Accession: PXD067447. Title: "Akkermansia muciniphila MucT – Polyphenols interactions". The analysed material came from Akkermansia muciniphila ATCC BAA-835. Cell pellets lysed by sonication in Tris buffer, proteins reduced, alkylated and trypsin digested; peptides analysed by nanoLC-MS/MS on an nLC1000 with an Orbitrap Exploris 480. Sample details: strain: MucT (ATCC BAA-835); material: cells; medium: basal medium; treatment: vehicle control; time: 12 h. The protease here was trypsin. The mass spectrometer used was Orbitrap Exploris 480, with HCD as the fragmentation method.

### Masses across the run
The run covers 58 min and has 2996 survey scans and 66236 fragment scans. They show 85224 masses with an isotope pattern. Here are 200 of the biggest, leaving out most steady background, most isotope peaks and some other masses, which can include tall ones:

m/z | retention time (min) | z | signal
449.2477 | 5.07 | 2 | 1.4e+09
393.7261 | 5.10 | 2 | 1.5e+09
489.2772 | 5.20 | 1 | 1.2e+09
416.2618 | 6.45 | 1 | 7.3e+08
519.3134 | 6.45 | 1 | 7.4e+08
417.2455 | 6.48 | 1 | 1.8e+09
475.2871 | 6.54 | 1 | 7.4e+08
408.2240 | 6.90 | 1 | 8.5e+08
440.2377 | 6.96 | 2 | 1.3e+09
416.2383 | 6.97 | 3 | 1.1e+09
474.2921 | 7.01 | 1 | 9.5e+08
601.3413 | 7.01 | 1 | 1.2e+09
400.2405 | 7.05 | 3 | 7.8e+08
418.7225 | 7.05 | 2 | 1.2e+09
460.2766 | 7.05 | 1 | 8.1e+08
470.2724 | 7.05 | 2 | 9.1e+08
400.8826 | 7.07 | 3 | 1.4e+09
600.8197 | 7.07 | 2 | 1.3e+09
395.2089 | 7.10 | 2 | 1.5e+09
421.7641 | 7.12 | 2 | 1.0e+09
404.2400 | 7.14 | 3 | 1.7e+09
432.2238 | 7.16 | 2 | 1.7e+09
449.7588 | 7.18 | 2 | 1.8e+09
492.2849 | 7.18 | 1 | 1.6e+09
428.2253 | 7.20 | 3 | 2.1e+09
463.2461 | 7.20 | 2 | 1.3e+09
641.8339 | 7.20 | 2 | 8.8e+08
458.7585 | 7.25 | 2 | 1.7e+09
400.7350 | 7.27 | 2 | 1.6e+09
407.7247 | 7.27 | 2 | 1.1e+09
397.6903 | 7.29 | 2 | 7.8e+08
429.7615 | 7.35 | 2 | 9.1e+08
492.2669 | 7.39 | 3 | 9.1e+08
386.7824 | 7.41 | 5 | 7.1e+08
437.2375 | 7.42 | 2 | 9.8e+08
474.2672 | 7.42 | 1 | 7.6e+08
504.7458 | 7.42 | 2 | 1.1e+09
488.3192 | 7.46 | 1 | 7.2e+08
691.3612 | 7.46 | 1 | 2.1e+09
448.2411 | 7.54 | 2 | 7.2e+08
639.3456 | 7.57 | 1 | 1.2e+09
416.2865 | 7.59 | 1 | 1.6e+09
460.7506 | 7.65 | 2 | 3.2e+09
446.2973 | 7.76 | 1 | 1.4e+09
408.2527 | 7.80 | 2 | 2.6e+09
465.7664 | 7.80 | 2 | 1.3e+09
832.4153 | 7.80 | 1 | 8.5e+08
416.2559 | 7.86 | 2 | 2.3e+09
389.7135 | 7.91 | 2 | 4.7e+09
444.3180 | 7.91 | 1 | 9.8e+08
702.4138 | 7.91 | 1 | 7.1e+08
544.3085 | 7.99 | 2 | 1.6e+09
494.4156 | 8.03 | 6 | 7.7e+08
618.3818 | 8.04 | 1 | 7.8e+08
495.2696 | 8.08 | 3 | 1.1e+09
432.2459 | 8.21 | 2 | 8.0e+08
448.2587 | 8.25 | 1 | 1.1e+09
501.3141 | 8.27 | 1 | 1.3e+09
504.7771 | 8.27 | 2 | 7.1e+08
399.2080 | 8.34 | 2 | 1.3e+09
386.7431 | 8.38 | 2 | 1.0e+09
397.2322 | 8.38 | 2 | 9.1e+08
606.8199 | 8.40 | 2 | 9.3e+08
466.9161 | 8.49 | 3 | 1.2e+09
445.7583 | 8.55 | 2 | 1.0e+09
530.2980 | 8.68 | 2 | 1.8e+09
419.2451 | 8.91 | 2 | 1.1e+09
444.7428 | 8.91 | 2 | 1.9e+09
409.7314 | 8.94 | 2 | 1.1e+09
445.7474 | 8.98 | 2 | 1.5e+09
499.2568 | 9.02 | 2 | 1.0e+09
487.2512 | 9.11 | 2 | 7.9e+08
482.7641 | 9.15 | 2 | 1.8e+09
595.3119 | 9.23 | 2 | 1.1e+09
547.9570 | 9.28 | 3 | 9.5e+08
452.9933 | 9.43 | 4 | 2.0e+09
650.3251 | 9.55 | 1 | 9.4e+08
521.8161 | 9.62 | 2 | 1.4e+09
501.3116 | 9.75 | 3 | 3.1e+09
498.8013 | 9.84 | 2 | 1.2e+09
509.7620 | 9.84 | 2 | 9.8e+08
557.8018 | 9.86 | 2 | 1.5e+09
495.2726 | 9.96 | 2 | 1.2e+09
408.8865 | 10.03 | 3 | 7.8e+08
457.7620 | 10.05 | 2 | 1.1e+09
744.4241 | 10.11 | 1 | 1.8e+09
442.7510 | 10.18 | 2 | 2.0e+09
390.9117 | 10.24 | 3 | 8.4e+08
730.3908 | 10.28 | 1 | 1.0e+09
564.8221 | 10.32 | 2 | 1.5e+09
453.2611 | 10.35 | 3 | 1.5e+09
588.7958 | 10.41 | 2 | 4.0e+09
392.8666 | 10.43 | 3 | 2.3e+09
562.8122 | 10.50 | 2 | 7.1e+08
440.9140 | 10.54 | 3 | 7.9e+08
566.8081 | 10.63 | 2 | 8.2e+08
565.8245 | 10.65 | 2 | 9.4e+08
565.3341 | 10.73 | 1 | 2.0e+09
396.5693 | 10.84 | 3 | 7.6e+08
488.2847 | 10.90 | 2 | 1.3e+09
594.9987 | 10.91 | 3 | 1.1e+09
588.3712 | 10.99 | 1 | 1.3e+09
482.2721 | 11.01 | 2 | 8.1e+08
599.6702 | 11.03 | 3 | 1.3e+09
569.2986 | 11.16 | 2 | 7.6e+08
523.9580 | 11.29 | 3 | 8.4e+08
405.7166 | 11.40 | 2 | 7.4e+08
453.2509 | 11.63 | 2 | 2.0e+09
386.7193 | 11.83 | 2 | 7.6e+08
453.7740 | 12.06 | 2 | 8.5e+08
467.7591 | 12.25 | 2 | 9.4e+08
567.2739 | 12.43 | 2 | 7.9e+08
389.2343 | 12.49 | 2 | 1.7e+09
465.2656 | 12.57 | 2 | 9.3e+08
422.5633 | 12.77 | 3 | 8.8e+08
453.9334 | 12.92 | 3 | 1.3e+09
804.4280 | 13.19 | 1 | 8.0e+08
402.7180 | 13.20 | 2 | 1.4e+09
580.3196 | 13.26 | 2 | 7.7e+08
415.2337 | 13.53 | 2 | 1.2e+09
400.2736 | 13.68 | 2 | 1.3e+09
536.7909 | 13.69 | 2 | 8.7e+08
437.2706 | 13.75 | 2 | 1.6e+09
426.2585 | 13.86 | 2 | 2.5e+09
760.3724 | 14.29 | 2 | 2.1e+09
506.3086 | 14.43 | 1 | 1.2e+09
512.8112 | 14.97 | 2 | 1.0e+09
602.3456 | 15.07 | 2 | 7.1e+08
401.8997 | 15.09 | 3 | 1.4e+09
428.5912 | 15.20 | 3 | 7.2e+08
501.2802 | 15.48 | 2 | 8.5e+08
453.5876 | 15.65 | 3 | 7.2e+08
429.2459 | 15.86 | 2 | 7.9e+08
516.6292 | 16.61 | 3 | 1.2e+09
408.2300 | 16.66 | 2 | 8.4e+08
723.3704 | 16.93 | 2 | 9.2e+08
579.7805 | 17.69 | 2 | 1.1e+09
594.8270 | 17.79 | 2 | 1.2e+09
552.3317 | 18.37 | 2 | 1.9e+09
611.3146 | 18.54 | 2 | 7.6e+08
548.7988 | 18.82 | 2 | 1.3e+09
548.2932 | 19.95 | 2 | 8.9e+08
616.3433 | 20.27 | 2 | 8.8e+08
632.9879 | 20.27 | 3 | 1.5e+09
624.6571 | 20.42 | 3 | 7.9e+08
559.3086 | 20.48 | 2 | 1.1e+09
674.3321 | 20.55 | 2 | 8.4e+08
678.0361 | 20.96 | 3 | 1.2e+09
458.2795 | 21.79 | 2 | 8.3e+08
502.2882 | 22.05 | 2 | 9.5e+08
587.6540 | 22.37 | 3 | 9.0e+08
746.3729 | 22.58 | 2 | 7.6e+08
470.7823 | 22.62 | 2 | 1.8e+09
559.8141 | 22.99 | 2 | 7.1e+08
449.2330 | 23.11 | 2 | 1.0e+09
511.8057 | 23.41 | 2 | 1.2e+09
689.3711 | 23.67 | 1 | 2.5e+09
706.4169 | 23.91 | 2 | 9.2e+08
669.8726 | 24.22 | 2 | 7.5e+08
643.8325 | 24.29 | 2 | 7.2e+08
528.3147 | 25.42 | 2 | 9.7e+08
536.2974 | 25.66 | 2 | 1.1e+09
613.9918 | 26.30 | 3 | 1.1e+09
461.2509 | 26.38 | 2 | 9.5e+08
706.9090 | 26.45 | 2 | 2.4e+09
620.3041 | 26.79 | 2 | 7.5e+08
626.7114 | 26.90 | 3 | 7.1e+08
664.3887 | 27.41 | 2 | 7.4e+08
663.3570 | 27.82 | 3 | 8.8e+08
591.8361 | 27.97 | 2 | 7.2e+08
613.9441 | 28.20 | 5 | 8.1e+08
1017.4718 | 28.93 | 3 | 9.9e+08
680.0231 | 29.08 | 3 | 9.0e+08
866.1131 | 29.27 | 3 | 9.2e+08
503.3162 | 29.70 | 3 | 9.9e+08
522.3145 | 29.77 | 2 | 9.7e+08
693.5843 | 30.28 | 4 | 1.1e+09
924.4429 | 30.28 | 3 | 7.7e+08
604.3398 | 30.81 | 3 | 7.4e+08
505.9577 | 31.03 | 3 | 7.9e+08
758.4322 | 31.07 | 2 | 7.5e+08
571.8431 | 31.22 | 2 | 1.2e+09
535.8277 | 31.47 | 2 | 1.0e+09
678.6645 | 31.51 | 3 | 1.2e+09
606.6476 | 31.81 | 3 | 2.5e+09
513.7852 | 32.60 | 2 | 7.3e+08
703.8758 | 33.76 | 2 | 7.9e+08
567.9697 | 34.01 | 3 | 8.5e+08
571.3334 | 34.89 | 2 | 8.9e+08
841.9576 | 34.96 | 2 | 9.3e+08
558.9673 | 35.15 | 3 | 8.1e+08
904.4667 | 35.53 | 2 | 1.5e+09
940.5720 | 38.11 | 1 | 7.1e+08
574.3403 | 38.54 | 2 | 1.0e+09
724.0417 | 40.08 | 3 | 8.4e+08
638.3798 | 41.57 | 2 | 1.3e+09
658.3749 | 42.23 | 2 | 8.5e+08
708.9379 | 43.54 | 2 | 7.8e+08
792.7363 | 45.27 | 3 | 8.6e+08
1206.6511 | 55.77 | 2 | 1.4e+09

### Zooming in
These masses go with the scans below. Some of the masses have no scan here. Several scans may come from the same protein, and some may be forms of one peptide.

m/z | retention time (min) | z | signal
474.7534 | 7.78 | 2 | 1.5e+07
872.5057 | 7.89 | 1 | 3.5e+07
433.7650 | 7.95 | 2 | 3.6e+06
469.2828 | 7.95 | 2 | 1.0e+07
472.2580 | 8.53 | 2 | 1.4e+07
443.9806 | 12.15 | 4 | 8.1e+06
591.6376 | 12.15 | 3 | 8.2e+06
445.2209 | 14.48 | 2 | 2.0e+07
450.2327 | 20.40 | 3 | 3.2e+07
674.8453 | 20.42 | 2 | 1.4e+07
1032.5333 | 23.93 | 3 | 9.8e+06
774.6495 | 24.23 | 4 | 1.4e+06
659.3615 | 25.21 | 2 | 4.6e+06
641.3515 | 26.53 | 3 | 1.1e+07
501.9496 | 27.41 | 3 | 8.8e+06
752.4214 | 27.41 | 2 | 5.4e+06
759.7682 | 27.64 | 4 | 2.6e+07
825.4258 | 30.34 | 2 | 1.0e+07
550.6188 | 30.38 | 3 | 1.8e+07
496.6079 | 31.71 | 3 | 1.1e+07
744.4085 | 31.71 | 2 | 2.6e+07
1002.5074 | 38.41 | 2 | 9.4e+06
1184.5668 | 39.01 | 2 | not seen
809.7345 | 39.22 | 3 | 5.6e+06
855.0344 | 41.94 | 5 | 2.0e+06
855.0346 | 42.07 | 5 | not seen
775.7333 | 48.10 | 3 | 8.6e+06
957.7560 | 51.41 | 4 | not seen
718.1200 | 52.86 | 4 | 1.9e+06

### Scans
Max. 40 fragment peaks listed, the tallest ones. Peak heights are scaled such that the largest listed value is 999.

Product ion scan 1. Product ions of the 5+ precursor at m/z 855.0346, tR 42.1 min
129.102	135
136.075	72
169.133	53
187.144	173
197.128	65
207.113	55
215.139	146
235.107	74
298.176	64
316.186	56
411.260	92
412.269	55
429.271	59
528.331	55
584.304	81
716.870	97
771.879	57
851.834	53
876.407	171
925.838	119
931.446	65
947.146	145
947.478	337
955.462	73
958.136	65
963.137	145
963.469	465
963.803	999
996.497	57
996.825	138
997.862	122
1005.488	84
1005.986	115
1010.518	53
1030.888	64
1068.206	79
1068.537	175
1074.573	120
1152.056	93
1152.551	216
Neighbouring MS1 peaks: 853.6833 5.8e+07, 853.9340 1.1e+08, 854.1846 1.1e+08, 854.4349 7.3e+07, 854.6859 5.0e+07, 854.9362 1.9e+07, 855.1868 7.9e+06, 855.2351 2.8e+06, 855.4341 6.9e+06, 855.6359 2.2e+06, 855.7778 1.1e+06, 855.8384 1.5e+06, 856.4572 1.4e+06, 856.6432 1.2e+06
Proposed sequence: YALEKTKDPTDGLPVFKMNLTDAFASWNLKPDESTTAR (confidence 0.60)
Annotated peaks: y25 3+ isotope (947.48) | precursor 4+ (1068.54) | y8 (876.41) | y25 3+ (947.15) | y18 2+ isotope (1005.99) | b13 2+ (716.87) | y18 2+ (1005.49) | b2 (235.11) | imm Y (136.08) | a2 (207.11)

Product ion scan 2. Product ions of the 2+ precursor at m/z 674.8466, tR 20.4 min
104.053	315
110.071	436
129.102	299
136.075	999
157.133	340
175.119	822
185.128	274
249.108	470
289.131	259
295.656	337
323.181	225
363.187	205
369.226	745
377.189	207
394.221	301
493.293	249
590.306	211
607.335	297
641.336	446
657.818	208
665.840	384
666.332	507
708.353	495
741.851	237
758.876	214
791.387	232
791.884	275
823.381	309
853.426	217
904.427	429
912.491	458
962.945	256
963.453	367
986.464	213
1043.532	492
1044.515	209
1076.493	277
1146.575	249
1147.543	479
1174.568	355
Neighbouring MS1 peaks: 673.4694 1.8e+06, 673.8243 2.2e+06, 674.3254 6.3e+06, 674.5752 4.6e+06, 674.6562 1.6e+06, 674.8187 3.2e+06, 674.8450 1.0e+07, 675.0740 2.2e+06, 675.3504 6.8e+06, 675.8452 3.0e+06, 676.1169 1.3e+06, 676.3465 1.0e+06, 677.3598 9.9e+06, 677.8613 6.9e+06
Proposed sequence: ALANRDSLAMMR (confidence 0.99)
Annotated peaks: y1 (175.12) | precursor-NH3 2+ (666.33) | y6 (708.35) | b10 (1043.53) | y10-NH3 (1147.54) | b9 (912.49) | b6 (641.34) | precursor-H2O 2+ (665.84) | b11 (1174.57) | a2 (157.13) | imm M (104.05) | y7 (823.38) | y9-NH3 (1076.49) | b2 (185.13) | y2-NH3 (289.13) | a11 (1146.58)

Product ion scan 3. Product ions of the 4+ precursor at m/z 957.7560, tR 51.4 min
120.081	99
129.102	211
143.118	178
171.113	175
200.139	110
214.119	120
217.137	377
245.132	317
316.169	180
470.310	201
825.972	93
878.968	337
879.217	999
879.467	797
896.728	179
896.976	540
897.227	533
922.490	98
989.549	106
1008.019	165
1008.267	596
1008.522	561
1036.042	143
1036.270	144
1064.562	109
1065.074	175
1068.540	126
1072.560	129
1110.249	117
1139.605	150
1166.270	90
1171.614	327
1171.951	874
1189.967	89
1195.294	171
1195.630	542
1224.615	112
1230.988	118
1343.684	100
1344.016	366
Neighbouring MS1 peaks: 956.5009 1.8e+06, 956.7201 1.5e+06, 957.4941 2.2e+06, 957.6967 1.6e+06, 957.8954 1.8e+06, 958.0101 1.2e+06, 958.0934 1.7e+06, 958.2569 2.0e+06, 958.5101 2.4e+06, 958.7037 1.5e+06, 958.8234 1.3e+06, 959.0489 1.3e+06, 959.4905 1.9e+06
Proposed sequence: MLAPSNFASVKEFEDALSQLKTVMGRIPTPHTGVR (confidence 0.60)
Annotated peaks: y32 4+ isotope (879.22) | y32 3+ isotope (1171.95) | y32 4+ 2nd isotope (879.47) | y33 3+ isotope (1195.63) | y33 4+ isotope (896.98) | y33 4+ 2nd isotope (897.23) | a2 (217.14) | y32 4+ (878.97) | y32 3+ (1171.61) | b2 (245.13) | b3 (316.17) | y33 4+ (896.73) | y33 3+ (1195.29) | y30 3+ (1110.25) | y18 2+ (989.55) | imm F (120.08)

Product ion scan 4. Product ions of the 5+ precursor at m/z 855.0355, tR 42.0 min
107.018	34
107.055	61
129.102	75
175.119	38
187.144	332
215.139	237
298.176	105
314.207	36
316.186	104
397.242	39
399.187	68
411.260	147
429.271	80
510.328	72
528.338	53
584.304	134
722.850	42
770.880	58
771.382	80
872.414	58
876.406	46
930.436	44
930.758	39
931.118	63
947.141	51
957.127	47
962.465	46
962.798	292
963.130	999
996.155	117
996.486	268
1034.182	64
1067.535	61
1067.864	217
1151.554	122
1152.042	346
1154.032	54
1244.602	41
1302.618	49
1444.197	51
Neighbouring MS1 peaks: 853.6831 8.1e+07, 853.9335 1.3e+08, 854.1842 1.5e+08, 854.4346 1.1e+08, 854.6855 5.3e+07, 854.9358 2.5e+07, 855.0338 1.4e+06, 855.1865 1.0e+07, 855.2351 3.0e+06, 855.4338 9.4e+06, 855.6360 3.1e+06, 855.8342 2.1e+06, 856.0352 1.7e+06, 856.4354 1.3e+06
Proposed sequence: YALEKTKDPTDGLPVFKMNLTDAFASWNLKPDESTTAR (confidence 0.60)
Annotated peaks: y18-H2O 2+ (996.49) | y25 3+ (947.14) | b12-NH3 (1302.62) | y8 (876.41) | b11-H2O (1244.60) | y1 (175.12)

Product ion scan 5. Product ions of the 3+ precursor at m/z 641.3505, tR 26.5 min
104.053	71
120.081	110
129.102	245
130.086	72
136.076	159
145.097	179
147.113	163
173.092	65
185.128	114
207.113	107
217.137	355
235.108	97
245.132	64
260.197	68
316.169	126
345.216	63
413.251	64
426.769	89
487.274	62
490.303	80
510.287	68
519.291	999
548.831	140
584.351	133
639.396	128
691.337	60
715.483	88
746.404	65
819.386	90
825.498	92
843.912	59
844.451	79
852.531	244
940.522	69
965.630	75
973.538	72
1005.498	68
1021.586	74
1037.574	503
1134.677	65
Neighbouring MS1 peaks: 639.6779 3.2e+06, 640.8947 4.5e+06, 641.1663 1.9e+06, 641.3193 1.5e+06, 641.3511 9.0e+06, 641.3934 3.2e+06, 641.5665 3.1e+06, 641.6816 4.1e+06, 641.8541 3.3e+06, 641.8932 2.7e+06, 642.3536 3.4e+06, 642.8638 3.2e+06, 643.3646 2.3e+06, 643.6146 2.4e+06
Proposed sequence: YALEKTKDPTDGLPVFK (confidence 0.90)
Annotated peaks: y1-H2O (129.10) | y1 (147.11) | imm Y (136.08) | imm F (120.08) | a2 (207.11) | b2 (235.11) | y4 (490.30) | y9 (973.54) | y1-NH3 (130.09) | y9 2+ (487.27)
Probable second peptide in the scan: IAMIHVDKLLK [z=2] - b2 (185.13) | y2 (260.20) | b3 (316.17) | y7 (852.53) | b9 (1021.59) | b10 (1134.68)

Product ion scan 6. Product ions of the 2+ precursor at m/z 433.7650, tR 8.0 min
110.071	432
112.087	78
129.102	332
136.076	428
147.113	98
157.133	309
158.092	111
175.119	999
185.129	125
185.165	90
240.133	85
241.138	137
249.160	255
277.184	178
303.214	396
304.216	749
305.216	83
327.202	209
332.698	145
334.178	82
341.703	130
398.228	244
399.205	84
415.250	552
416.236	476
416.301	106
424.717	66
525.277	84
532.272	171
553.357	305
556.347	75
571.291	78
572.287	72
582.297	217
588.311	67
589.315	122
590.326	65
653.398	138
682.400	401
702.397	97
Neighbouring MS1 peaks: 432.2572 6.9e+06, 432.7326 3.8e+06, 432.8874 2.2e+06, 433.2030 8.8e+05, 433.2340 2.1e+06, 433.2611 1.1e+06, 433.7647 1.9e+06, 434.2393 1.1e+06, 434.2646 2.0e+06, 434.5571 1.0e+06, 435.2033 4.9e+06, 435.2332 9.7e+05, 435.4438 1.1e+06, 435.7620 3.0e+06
Proposed sequence: ALEHIKR (confidence 0.98)
Annotated peaks: y1 (175.12) | imm H (110.07) | y5 (682.40) | y2 (303.21) | a2 (157.13) | y4 (553.36) | y4 2+ (277.18) | y5-H2O 2+ (332.70) | y5 2+ (341.70) | b2 (185.13) | y1-NH3 (158.09) | y3 (416.30) | imm R-NH3 (112.09)

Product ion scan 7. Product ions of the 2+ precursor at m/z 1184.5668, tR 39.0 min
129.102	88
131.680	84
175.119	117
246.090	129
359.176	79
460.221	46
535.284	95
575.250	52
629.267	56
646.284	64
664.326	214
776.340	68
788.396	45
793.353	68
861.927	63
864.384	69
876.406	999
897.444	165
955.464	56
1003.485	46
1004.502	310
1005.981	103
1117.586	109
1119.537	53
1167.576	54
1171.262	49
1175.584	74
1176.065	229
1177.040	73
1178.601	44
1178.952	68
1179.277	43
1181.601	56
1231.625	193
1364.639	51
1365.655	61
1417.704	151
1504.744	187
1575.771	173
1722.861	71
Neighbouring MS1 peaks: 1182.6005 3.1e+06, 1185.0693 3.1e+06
Proposed sequence: MNLTDAFASWNLKPDESTTAR (confidence 0.99)
Annotated peaks: y8 (876.41) | y9 (1004.50) | precursor-NH3 2+ (1176.07) | y6 (664.33) | y11 (1231.63) | y13 (1504.74) | y14 (1575.77) | y16 2+ (897.44) | y12 (1417.70) | b2 (246.09) | y1 (175.12) | y10 (1117.59) | y5 (535.28) | b3 (359.18) | y15 (1722.86) | b8 (864.38) | b7-NH3 (776.34) | b7 (793.35) | b6 (646.28) | y15 2+ (861.93) | b6-NH3 (629.27) | b5 (575.25) | b12 (1364.64) | b4 (460.22) | y14 2+ (788.40)

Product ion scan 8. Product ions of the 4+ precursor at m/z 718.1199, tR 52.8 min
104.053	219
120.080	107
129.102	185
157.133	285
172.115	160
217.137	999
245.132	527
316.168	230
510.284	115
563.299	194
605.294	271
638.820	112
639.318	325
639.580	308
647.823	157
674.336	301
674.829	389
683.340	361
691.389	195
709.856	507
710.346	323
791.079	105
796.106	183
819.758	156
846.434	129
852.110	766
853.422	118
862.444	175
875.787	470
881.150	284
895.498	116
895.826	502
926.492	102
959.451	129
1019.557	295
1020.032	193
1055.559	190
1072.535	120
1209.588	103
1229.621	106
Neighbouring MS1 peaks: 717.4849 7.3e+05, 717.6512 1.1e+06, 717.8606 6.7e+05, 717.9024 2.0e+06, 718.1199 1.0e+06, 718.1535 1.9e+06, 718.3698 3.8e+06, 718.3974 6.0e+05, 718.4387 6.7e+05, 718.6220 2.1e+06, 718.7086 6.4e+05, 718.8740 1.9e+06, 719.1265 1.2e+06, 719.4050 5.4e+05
Proposed sequence: MLAPSNFASVKEFEDALSQLKTVMGR (confidence 0.90)
Annotated peaks: a2 (217.14) | y23 3+ (852.11) | b2 (245.13) | y24 3+ (875.79) | y9 (1019.56) | b3 (316.17) | imm M (104.05) | y6 (691.39) | y5 (563.30) | y15 2+ (862.44) | y22 3+ (819.76) | y15-H2O 2+ (853.42) | y9 2+ (510.28) | imm F (120.08) | y16 2+ (926.49)

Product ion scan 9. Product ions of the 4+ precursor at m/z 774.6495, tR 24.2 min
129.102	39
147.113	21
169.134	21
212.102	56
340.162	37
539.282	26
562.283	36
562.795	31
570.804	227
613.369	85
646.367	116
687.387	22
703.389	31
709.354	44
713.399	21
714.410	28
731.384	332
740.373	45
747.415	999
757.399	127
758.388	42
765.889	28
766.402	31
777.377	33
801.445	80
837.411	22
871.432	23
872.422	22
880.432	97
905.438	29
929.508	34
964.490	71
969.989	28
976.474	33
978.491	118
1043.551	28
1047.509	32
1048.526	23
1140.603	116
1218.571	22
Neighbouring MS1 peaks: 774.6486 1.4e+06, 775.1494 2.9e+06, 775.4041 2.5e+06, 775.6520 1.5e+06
Proposed sequence: FRINMDQAAGNKAPSTGPVPNQSTPLNAAK (confidence 0.90)
Annotated peaks: y11 2+ (570.80) | b19 2+ (978.49) | y11 (1140.60) | b17 2+ (880.43) | y6 (613.37) | y8 (801.45) | b13 2+ (709.35) | y1-H2O (129.10) | internal PNQ (340.16) | y11-NH3 2+ (562.28) | y9 (929.51) | b6 (777.38) | b8 (976.47) | b9 (1047.51) | b7 (905.44) | y7 (714.41) | y10 (1043.55) | b19-NH3 2+ (969.99) | internal PSTGPV (539.28) | b17-H2O 2+ (871.43) | b11 (1218.57) | y1 (147.11)

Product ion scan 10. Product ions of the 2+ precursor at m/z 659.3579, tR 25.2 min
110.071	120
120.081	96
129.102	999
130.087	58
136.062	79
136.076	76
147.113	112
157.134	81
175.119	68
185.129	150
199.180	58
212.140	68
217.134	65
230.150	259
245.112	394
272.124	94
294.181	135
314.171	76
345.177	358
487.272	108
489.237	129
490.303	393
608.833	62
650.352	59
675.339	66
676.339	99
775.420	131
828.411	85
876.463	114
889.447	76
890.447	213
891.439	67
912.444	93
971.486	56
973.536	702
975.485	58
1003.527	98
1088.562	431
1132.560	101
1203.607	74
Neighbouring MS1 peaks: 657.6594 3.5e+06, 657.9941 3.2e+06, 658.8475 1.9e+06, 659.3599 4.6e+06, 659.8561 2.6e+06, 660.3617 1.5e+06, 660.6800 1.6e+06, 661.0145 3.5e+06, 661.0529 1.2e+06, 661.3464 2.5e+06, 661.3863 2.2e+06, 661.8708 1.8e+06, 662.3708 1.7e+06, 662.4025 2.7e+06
Compared with scan 5, the neutral mass is about 604.33 Da lighter. Shared peaks include scan 5's y1, y4, y9 and y9 2+.
Proposed sequence: TKDPTDGLPVFK (confidence 0.99)
Annotated peaks: y1-H2O (129.10) | y9 (973.54) | y10 (1088.56) | y4 (490.30) | b3 (345.18) | b2 (230.15) | y2 (294.18) | y1 (147.11) | y9 2+ (487.27) | imm F (120.08) | b8 (828.41) | b2-H2O (212.14) | y11 2+ (608.83) | precursor-H2O 2+ (650.35) | y1-NH3 (130.09)

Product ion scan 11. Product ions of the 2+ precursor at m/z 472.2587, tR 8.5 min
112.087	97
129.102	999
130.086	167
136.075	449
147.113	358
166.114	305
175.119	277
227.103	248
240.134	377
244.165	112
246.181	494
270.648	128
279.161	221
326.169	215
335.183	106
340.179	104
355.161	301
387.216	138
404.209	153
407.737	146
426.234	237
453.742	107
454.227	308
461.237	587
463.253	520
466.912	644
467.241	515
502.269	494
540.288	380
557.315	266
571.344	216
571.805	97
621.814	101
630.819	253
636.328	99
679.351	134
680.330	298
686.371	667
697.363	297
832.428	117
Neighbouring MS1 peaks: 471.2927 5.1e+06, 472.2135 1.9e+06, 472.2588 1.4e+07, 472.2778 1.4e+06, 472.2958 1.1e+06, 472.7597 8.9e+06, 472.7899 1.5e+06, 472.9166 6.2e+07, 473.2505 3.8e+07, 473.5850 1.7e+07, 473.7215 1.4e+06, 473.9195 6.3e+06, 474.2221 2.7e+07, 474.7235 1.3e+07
Proposed sequence: EKDVPEVK (confidence 0.99)
Annotated peaks: y1-H2O (129.10) | y6 (686.37) | precursor-H2O 2+ (463.25) | y2 (246.18) | b2-H2O (240.13) | y1 (147.11) | b4-H2O (454.23) | b3-H2O (355.16) | b6-H2O (680.33) | y5 (571.34) | internal VPE (326.17) | y1-NH3 (130.09) | y7 2+ (407.74)

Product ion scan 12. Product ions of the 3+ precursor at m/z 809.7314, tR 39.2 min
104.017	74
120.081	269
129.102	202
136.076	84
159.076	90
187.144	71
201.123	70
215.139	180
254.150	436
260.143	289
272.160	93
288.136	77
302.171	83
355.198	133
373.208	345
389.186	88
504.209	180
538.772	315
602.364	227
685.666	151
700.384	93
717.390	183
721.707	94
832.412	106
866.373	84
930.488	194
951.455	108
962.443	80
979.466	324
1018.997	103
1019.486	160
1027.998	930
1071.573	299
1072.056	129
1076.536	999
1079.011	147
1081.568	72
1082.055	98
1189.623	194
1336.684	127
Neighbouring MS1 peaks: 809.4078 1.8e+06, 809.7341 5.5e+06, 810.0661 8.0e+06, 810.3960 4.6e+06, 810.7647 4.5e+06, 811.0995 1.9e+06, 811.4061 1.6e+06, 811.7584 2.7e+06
Proposed sequence: ASLTPGSFDNTFLPFDDGIREK (confidence 0.90)
Annotated peaks: y9 (1076.54) | y18 2+ (1028.00) | b3-H2O (254.15) | b4 (373.21) | y9 2+ (538.77) | imm F (120.08) | y5 (602.36) | y1-H2O (129.10) | y10 (1189.62) | y6 (717.39) | internal PGSFD (504.21) | internal LT (215.14) | y18-NH3 2+ (1019.49) | b4-H2O (355.20) | y11 (1336.68) | y7 (832.41) | y18-H2O 2+ (1019.00) | b3 (272.16) | b2 (159.08) | internal SLT (302.17) | y8-NH3 (962.44) | internal LT-CO (187.14) | internal SL (201.12)

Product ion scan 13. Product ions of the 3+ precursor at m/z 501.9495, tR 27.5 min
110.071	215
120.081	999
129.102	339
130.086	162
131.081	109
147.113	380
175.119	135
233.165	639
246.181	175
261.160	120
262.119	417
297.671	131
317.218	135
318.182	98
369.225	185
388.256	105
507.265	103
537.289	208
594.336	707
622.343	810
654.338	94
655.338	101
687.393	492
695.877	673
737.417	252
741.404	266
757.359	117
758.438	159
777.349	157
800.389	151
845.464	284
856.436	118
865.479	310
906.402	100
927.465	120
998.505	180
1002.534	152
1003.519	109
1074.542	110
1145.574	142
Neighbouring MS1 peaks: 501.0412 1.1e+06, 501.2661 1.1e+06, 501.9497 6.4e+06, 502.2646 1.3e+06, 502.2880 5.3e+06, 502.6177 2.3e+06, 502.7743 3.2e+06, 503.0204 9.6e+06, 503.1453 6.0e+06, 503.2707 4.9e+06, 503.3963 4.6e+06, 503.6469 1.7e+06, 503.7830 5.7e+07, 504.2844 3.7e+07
Proposed sequence: IFGLAHQYSVAAVK (confidence 0.99)
Annotated peaks: imm F (120.08) | y12 2+ (622.34) | y13 2+ (695.88) | a2 (233.17) | y1 (147.11) | y1-H2O (129.10) | y8 (865.48) | y7 (737.42) | imm H (110.07) | y10 2+ (537.29) | y2 (246.18) | y1-NH3 (130.09) | y9 (1002.53) | y3 (317.22) | b2 (261.16) | y4 (388.26) | b3 (318.18)

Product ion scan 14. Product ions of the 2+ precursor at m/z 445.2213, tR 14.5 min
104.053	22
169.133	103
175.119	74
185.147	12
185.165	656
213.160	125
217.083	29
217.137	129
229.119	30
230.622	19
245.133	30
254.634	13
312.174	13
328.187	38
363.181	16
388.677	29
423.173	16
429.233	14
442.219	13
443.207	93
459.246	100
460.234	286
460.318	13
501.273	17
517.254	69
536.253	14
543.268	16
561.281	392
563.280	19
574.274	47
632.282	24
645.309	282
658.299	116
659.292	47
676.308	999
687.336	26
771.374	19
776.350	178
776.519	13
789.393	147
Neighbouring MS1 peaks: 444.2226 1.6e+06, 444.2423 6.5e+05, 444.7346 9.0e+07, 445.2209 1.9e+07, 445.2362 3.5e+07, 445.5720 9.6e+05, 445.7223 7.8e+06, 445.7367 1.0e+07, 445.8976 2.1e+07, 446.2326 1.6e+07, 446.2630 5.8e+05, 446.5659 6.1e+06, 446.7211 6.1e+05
Proposed sequence: IMADFHR (confidence 0.99)
Annotated peaks: y5 (645.31) | y6 (776.35) | a2 (217.14) | y3 (459.25) | y1 (175.12) | y4 (574.27) | b2 (245.13) | y6 2+ (388.68) | imm M (104.05) | y2 (312.17) | y3-NH3 (442.22)
Probable second peptide in the scan: VIDTPGMR [z=2] - b2 (213.16) | b3 (328.19) | y3 (363.18) | b4 (429.23) | y4 (460.23) | y5 (561.28) | y6 (676.31) | y7 (789.39)

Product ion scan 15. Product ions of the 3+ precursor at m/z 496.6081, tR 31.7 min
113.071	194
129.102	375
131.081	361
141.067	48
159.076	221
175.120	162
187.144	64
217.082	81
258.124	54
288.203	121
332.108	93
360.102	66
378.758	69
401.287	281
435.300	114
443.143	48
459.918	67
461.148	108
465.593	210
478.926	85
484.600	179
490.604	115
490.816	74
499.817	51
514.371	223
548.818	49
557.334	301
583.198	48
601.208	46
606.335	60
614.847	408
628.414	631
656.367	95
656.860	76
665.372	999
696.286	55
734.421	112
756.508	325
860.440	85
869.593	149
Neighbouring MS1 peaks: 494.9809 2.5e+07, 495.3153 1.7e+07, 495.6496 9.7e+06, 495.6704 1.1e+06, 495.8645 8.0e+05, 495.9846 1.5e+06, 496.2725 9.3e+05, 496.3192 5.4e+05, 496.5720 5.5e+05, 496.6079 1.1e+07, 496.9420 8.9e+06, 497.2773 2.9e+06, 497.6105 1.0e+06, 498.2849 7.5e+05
Proposed sequence: GTTDDELKNLLIR (confidence 0.99)
Annotated peaks: y11 2+ (665.37) | y5 (628.41) | y10 2+ (614.85) | a2 (131.08) | y6 (756.51) | y9 2+ (557.33) | y3 (401.29) | y4 (514.37) | b2 (159.08) | y1 (175.12) | y7 (869.59) | y2 (288.20) | precursor-H2O 3+ (490.60) | y7 2+ (435.30) | internal TDDE (461.15) | y11-H2O 2+ (656.37) | internal TDD (332.11) | internal TD (217.08) | y11-NH3 2+ (656.86) | y8-H2O 2+ (490.82) | y6 2+ (378.76) | internal DDE (360.10) | y10-NH3 2+ (606.34) | y8 2+ (499.82) | y9-NH3 2+ (548.82) | b2-H2O (141.07) | b6-H2O (601.21)

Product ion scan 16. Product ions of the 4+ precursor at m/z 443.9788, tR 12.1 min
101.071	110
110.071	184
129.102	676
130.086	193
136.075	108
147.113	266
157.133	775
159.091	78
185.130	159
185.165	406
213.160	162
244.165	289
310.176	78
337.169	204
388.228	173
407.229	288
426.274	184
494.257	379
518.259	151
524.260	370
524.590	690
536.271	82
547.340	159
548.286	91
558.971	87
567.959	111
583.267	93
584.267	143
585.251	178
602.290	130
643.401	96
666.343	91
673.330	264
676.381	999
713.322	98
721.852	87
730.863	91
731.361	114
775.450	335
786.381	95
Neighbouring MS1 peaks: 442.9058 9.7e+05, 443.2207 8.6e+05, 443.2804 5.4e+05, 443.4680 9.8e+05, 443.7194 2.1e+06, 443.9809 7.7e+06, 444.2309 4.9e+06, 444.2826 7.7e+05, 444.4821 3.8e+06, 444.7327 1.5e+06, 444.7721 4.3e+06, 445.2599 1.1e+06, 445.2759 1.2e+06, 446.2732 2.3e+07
Proposed sequence: ALQEKTDWKHEPYK (confidence 0.99)
Annotated peaks: a2 (157.13) | y1-H2O (129.10) | y7 2+ (494.26) | y3 (407.23) | y1 (147.11) | y5 (673.33) | y5 2+ (337.17) | y1-NH3 (130.09) | imm H (110.07) | b2 (185.13) | y4-H2O (518.26) | y9 2+ (602.29) | y11 2+ isotope (731.36) | y13 3+ (567.96) | imm Q (101.07) | imm Y (136.08) | y12-NH3 2+ (786.38) | y11 2+ (730.86) | y10 2+ (666.34) | y11-H2O 2+ (721.85) | y4 (536.27) | y2 (310.18) | imm W (159.09)

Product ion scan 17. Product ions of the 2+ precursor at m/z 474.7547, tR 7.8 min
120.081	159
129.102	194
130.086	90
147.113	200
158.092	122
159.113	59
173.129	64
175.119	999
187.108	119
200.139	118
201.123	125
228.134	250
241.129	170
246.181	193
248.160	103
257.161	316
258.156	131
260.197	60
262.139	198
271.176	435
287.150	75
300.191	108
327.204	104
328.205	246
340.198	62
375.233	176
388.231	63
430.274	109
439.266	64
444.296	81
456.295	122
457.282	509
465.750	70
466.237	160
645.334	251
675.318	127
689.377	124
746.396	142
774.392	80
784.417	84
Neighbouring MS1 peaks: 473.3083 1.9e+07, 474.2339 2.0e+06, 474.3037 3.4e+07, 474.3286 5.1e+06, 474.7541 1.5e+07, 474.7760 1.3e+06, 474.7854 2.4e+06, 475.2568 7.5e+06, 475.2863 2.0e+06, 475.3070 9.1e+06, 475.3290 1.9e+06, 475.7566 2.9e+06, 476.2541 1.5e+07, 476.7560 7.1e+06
Proposed sequence: FRQENVR (confidence 0.99)
Annotated peaks: y1 (175.12) | y2-NH3 (257.16) | y5 (645.33) | precursor-NH3 2+ (466.24) | imm F (120.08) | a6 (746.40) | b5 (675.32) | y1-NH3 (158.09) | y6-NH3 (784.42) | b6 (774.39) | b2-NH3 (287.15) | precursor-H2O 2+ (465.75) | y3 (388.23)

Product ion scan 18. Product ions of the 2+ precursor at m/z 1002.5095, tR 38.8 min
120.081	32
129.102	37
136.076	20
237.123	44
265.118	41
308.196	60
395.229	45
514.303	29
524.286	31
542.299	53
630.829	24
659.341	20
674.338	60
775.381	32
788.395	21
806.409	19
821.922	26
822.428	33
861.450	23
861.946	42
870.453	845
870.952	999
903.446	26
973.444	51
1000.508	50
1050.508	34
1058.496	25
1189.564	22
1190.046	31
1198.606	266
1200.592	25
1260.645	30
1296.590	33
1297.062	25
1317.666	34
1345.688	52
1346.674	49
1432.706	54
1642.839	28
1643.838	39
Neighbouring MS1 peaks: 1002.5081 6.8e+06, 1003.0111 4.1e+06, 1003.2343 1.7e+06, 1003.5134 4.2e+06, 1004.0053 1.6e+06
Proposed sequence: TYPPLSFPTPEEAVTAAGR (confidence 0.90)
Annotated peaks: y17 2+ isotope (870.95) | y17 2+ (870.45) | y12 (1198.61) | internal PPL (308.20) | y14 (1432.71) | internal PPLSF (542.30) | y13 (1345.69) | y10 (1000.51) | internal PPLS (395.23) | a2 (237.12) | y17-NH3 2+ (861.95) | b2 (265.12) | y16 isotope (1643.84) | y16 2+ isotope (822.43) | imm F (120.08) | y16 (1642.84) | y16 2+ (821.92) | y17-H2O 2+ (861.45) | b7-H2O (788.40) | imm Y (136.08) | b6 (659.34) | b7 (806.41)

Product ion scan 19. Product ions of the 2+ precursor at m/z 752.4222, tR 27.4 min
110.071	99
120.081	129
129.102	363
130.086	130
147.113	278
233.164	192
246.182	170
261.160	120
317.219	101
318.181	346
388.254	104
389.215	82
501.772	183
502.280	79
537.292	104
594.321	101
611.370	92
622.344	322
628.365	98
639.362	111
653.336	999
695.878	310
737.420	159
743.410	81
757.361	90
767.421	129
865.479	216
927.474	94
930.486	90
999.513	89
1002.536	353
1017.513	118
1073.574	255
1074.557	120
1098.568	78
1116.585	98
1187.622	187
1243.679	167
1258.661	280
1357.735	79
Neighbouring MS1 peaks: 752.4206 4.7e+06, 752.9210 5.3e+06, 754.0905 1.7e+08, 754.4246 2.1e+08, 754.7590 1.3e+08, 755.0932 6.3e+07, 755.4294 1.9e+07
Same neutral mass as scan 13, at another charge and at about the same time. The peaks in common include that scan's y3, y4, y7, y8, y9, y10 2+, y12 2+ and y13 2+.
Proposed sequence: IFGLAHQYSVAAVK (confidence 0.99)
Annotated peaks: y1-H2O (129.10) | y9 (1002.54) | b3 (318.18) | y12 2+ (622.34) | y13 2+ (695.88) | b12 (1258.66) | y1 (147.11) | y10 (1073.57) | y8 (865.48) | a2 (233.16) | b11 (1187.62) | y9 2+ (501.77) | y2 (246.18) | y12 (1243.68) | y7 (737.42) | y1-NH3 (130.09) | b7 (767.42) | imm F (120.08) | b2 (261.16) | b9 (1017.51) | b6 (639.36) | y10 2+ (537.29) | y4 (388.25) | y3 (317.22) | imm H (110.07) | b10 (1116.59) | a6 (611.37) | b8 (930.49) | b9-H2O (999.51) | internal FGLA (389.22) | precursor-H2O 2+ (743.41) | b13 (1357.74) | b10-H2O (1098.57)

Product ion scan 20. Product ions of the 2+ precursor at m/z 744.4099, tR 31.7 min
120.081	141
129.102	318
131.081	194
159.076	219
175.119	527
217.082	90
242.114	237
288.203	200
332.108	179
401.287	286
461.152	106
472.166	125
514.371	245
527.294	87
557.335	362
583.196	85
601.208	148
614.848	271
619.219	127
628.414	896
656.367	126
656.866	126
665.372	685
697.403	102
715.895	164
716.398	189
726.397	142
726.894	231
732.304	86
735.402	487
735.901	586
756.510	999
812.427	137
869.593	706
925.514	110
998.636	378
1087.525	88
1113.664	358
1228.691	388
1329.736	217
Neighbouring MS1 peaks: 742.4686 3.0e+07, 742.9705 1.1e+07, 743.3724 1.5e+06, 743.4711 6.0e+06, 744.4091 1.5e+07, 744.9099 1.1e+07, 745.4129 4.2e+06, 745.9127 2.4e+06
The same neutral mass as scan 15, in a different charge state and at about the same time. Shared peaks include scan 15's y3, y4, y5, y6, y7, y9 2+, y10 2+ and y11 2+.
Proposed sequence: GTTDDELKNLLIR (confidence 0.99)
Annotated peaks: y6 (756.51) | y5 (628.41) | y7 (869.59) | y11 2+ (665.37) | precursor-H2O 2+ isotope (735.90) | y1 (175.12) | precursor-H2O 2+ (735.40) | y10 (1228.69) | y8 (998.64) | y9 2+ (557.34) | y9 (1113.66) | y3 (401.29) | y10 2+ (614.85) | y4 (514.37) | b3-H2O (242.11) | b2 (159.08) | y11 (1329.74) | y2 (288.20) | a2 (131.08) | y12 2+ isotope (716.40) | internal TDD (332.11) | y12 2+ (715.90) | b6-H2O (601.21) | b6 (619.22) | y11-H2O 2+ isotope (656.87) | y11-H2O 2+ (656.37) | b5-H2O (472.17) | internal TDDE (461.15) | internal TD (217.08) | b10 (1087.53) | b7 (732.30)

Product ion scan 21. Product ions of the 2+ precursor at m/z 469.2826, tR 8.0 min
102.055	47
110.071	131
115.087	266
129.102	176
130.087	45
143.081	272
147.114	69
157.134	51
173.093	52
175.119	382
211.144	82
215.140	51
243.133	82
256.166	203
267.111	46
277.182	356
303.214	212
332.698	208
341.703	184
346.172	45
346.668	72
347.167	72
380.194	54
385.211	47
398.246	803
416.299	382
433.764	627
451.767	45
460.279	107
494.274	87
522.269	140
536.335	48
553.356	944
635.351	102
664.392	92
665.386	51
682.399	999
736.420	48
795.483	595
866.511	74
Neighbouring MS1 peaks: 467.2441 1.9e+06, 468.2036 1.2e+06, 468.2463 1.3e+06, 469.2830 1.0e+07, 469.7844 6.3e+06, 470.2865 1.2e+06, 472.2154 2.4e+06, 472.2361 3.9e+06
Compared with scan 6, this peptide measures about 71.04 Da heavier. The two peak together, so the shorter may have broken off the longer in the ion source. The peaks in common include that scan's y1, y2, y3, y4, y4 2+, y5 and y5 2+. Shifted by that mass: that scan's b2 to 256.17 (b3 here).
Proposed sequence: AALEHIKR (confidence 0.99)
Annotated peaks: y5 (682.40) | y4 (553.36) | y6 2+ (398.25) | y7 2+ (433.76) | y6 (795.48) | y1 (175.12) | y3 (416.30) | y4 2+ (277.18) | b2 (143.08) | a2 (115.09) | y2 (303.21) | y5-H2O 2+ (332.70) | b3 (256.17) | y5 2+ (341.70) | b5 (522.27) | imm H (110.07) | precursor-H2O 2+ (460.28) | b6 (635.35) | y5-H2O (664.39) | a5 (494.27) | internal LE (243.13) | internal LEH (380.19) | internal LE-CO (215.14) | y4-NH3 (536.34) | imm E (102.06) | b4 (385.21) | internal EH (267.11)

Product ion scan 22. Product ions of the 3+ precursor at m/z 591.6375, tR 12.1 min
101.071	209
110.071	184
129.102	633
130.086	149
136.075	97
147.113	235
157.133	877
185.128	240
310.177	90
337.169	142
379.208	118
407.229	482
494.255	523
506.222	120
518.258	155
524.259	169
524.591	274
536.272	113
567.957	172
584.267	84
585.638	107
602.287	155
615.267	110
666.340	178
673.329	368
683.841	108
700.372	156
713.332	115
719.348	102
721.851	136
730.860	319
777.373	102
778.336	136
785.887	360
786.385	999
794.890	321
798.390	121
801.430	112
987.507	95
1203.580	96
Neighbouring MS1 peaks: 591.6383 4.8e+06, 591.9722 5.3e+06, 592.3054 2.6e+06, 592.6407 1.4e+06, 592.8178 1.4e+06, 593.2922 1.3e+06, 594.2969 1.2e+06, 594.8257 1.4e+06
The same neutral mass as scan 16, at another charge and at about the same time. Shared peaks include that scan's y4, y5, y5 2+, y7 2+, y9 2+, y10 2+, y11 2+ and y13 3+.
Proposed sequence: ALQEKTDWKHEPYK (confidence 0.99)
Annotated peaks: a2 (157.13) | y1-H2O (129.10) | y7 2+ (494.26) | y3 (407.23) | y5 (673.33) | y12-H2O 2+ (785.89) | y12 2+ (794.89) | y11 2+ (730.86) | b2 (185.13) | y1 (147.11) | imm Q (101.07) | imm H (110.07) | y10 2+ (666.34) | y13 3+ (567.96) | y4-H2O (518.26) | y9 2+ (602.29) | y1-NH3 (130.09) | y5 2+ (337.17) | y11-H2O 2+ (721.85) | y4 (536.27) | y6 (801.43) | b11 2+ (683.84) | precursor-H2O 3+ (585.64) | imm Y (136.08) | y9 (1203.58) | y7 (987.51) | y2 (310.18)

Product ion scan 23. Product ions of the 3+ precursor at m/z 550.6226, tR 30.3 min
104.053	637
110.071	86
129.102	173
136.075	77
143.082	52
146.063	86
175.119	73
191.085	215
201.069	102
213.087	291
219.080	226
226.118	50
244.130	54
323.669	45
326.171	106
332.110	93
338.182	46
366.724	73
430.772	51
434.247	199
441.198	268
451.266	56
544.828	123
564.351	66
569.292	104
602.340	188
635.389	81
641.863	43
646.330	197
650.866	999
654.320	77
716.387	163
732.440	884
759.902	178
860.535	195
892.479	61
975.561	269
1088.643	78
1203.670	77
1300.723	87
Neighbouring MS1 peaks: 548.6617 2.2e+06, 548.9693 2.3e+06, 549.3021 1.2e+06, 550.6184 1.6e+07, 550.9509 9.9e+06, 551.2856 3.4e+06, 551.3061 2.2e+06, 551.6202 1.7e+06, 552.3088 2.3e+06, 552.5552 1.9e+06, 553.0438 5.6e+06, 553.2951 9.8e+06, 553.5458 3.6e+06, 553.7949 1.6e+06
Proposed sequence: MSMPDIDKPALIYR (confidence 0.90)
Annotated peaks: y11 2+ (650.87) | y6 (732.44) | imm M (104.05) | internal PD (213.09) | y8 (975.56) | internal PDID (441.20) | b2 (219.08) | a2 (191.09) | y11 3+ (434.25) | y7 (860.54) | y10 2+ (602.34) | y13 2+ (759.90) | y12 2+ (716.39) | y9 2+ (544.83) | internal PDI (326.17) | internal PDIDK (569.29) | b2-H2O (201.07) | b3-H2O (332.11) | y11 (1300.72) | y5 (635.39) | y9 (1088.64) | imm Y (136.08) | y10 (1203.67) | y6 2+ (366.72) | y1 (175.12) | y4 (564.35) | y3 (451.27) | internal DK (244.13) | y7 2+ (430.77) | y2 (338.18) | y11-H2O 2+ (641.86)

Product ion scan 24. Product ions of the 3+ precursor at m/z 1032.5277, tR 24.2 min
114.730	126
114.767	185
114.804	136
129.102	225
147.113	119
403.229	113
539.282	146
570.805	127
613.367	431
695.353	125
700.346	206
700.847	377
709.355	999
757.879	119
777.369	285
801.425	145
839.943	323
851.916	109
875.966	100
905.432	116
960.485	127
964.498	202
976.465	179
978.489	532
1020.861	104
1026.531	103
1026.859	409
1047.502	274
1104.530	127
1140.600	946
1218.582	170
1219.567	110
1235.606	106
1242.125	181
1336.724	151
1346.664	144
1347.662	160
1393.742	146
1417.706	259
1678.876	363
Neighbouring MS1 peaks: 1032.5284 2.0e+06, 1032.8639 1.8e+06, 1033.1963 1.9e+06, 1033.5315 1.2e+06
Same neutral mass as scan 9, in a different charge state and at about the same time. Recurring here: scan 9's b9, b11, b13 2+, b19 2+, y1, y6, y11 and y11 2+.
Proposed sequence: FRINMDQAAGNKAPSTGPVPNQSTPLNAAK (confidence 0.99)
Annotated peaks: b13 2+ (709.36) | y11 (1140.60) | b19 2+ (978.49) | y6 (613.37) | precursor-NH3 3+ (1026.86) | b13-NH3 2+ (700.85) | y17 (1678.88) | y17 2+ (839.94) | b6 (777.37) | b9 (1047.50) | b13 (1417.71) | y1-H2O (129.10) | b13-H2O 2+ (700.35) | b8 (976.47) | b11 (1218.58) | b12 isotope (1347.66) | y13 (1336.72) | internal PSTGPV (539.28) | y14 (1393.74) | b12 (1346.66) | b10 (1104.53) | y11 2+ (570.81) | y1 (147.11) | b14 2+ (757.88) | b7 (905.43) | y4 (403.23) | b16 2+ (851.92) | precursor-H2O 3+ (1026.53)

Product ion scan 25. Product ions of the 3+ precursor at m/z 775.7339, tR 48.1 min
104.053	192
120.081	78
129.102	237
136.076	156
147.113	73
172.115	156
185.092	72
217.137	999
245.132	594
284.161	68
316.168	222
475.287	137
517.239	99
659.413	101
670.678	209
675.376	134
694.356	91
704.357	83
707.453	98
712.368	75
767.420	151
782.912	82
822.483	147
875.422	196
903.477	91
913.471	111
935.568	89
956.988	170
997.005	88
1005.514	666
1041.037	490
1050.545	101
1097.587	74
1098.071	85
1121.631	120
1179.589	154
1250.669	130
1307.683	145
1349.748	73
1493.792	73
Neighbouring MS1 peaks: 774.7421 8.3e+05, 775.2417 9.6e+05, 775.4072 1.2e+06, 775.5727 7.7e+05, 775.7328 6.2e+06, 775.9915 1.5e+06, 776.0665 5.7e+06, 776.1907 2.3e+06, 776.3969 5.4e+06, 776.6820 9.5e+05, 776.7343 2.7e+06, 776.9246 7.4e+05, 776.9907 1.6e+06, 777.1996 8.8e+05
Relative to scan 8, this peptide measures about 544.27 Da lighter. Shared peaks include that scan's b2 and b3. Shifted by that mass, divided by the ion's charge: that scan's y6 to 147.11 (y1 here), y9 to 475.29 (y4 here), y23 3+ to 670.68 (y18 3+ here), y24 3+ to 694.36 (y19 3+ here).
Proposed sequence: MLAPSNFASVKEFEDALSQLK (confidence 0.99)
Annotated peaks: a2 (217.14) | y18 2+ (1005.51) | b2 (245.13) | y19 2+ (1041.04) | y1-H2O (129.10) | b3 (316.17) | y18 3+ (670.68) | imm M (104.05) | y17 2+ (956.99) | y10 (1179.59) | y11 (1307.68) | y4 (475.29) | y16 2+ (913.47) | y9 (1050.55) | y6 (659.41) | internal PSNFA (517.24) | y19 3+ (694.36) | y8 (903.48) | y18-NH3 2+ (997.01) | y14 2+ (782.91) | imm F (120.08) | y13 (1493.79) | y1 (147.11) | internal PS (185.09)

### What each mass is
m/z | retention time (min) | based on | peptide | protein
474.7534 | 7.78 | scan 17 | FRQENVR | Uncharacterized protein (B2UMJ3)
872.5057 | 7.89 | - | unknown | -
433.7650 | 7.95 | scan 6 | ALEHIKR | Uncharacterized protein (B2UMJ3)
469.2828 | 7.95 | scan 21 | AALEHIKR | Uncharacterized protein (B2UMJ3)
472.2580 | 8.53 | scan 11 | EKDVPEVK | Uncharacterized protein (B2UMJ3)
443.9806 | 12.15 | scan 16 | ALQEKTDWKHEPYK | Uncharacterized protein (B2UMJ3)
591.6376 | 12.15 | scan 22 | ALQEKTDWKHEPYK | Uncharacterized protein (B2UMJ3)
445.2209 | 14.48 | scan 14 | IMADFHR | Uncharacterized protein (B2UMJ3)
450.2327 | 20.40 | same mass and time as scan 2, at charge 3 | ALANRDSLAMMR | Uncharacterized protein (B2UMJ3)
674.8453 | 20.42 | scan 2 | ALANRDSLAMMR | Uncharacterized protein (B2UMJ3)
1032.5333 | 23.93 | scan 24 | FRINMDQAAGNKAPSTGPVPNQSTPLNAAK | Uncharacterized protein (B2UMJ3)
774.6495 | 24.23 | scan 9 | FRINMDQAAGNKAPSTGPVPNQSTPLNAAK | Uncharacterized protein (B2UMJ3)
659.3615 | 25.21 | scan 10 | TKDPTDGLPVFK | Uncharacterized protein (B2UMJ3)
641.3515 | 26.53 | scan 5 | YALEKTKDPTDGLPVFK | Uncharacterized protein (B2UMJ3)
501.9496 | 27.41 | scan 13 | IFGLAHQYSVAAVK | Uncharacterized protein (B2UMJ3)
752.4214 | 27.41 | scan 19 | IFGLAHQYSVAAVK | Uncharacterized protein (B2UMJ3)
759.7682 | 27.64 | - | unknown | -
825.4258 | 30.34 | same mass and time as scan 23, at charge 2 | MSMPDIDKPALIYR | Uncharacterized protein (B2UMJ3)
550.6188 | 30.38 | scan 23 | MSMPDIDKPALIYR | Uncharacterized protein (B2UMJ3)
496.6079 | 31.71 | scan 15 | GTTDDELKNLLIR | Uncharacterized protein (B2UMJ3)
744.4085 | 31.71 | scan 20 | GTTDDELKNLLIR | Uncharacterized protein (B2UMJ3)
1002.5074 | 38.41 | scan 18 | TYPPLSFPTPEEAVTAAGR | Uncharacterized protein (B2UMJ3)
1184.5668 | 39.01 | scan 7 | MNLTDAFASWNLKPDESTTAR | Uncharacterized protein (B2UMJ3)
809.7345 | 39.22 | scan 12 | ASLTPGSFDNTFLPFDDGIREK | Uncharacterized protein (B2UMJ3)
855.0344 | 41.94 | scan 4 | YALEKTKDPTDGLPVFKMNLTDAFASWNLKPDESTTAR (uncertain) | Uncharacterized protein (B2UMJ3), if the peptide is right
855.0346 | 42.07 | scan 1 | YALEKTKDPTDGLPVFKMNLTDAFASWNLKPDESTTAR (uncertain) | Uncharacterized protein (B2UMJ3), if the peptide is right
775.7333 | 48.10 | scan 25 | MLAPSNFASVKEFEDALSQLK | Uncharacterized protein (B2UMJ3)
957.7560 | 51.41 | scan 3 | MLAPSNFASVKEFEDALSQLKTVMGRIPTPHTGVR (uncertain) | Uncharacterized protein (B2UMJ3), if the peptide is right
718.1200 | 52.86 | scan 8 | MLAPSNFASVKEFEDALSQLKTVMGR | Uncharacterized protein (B2UMJ3)

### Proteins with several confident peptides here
- Scans 2, 5, 6, 7, 8, 9, 10, 11, 12, 13, 14, 15, 16, 17, 18, 19, 20, 21, 22, 23, 24 and 25: 18 peptides of Uncharacterized protein (Amuc_1731, B2UMJ3). These scans cover residues 31-60, 65-78, 160-181, 193-234, 347-462 and 472-479 of its 540 residues. Scans 1, 3 and 4 may belong here too.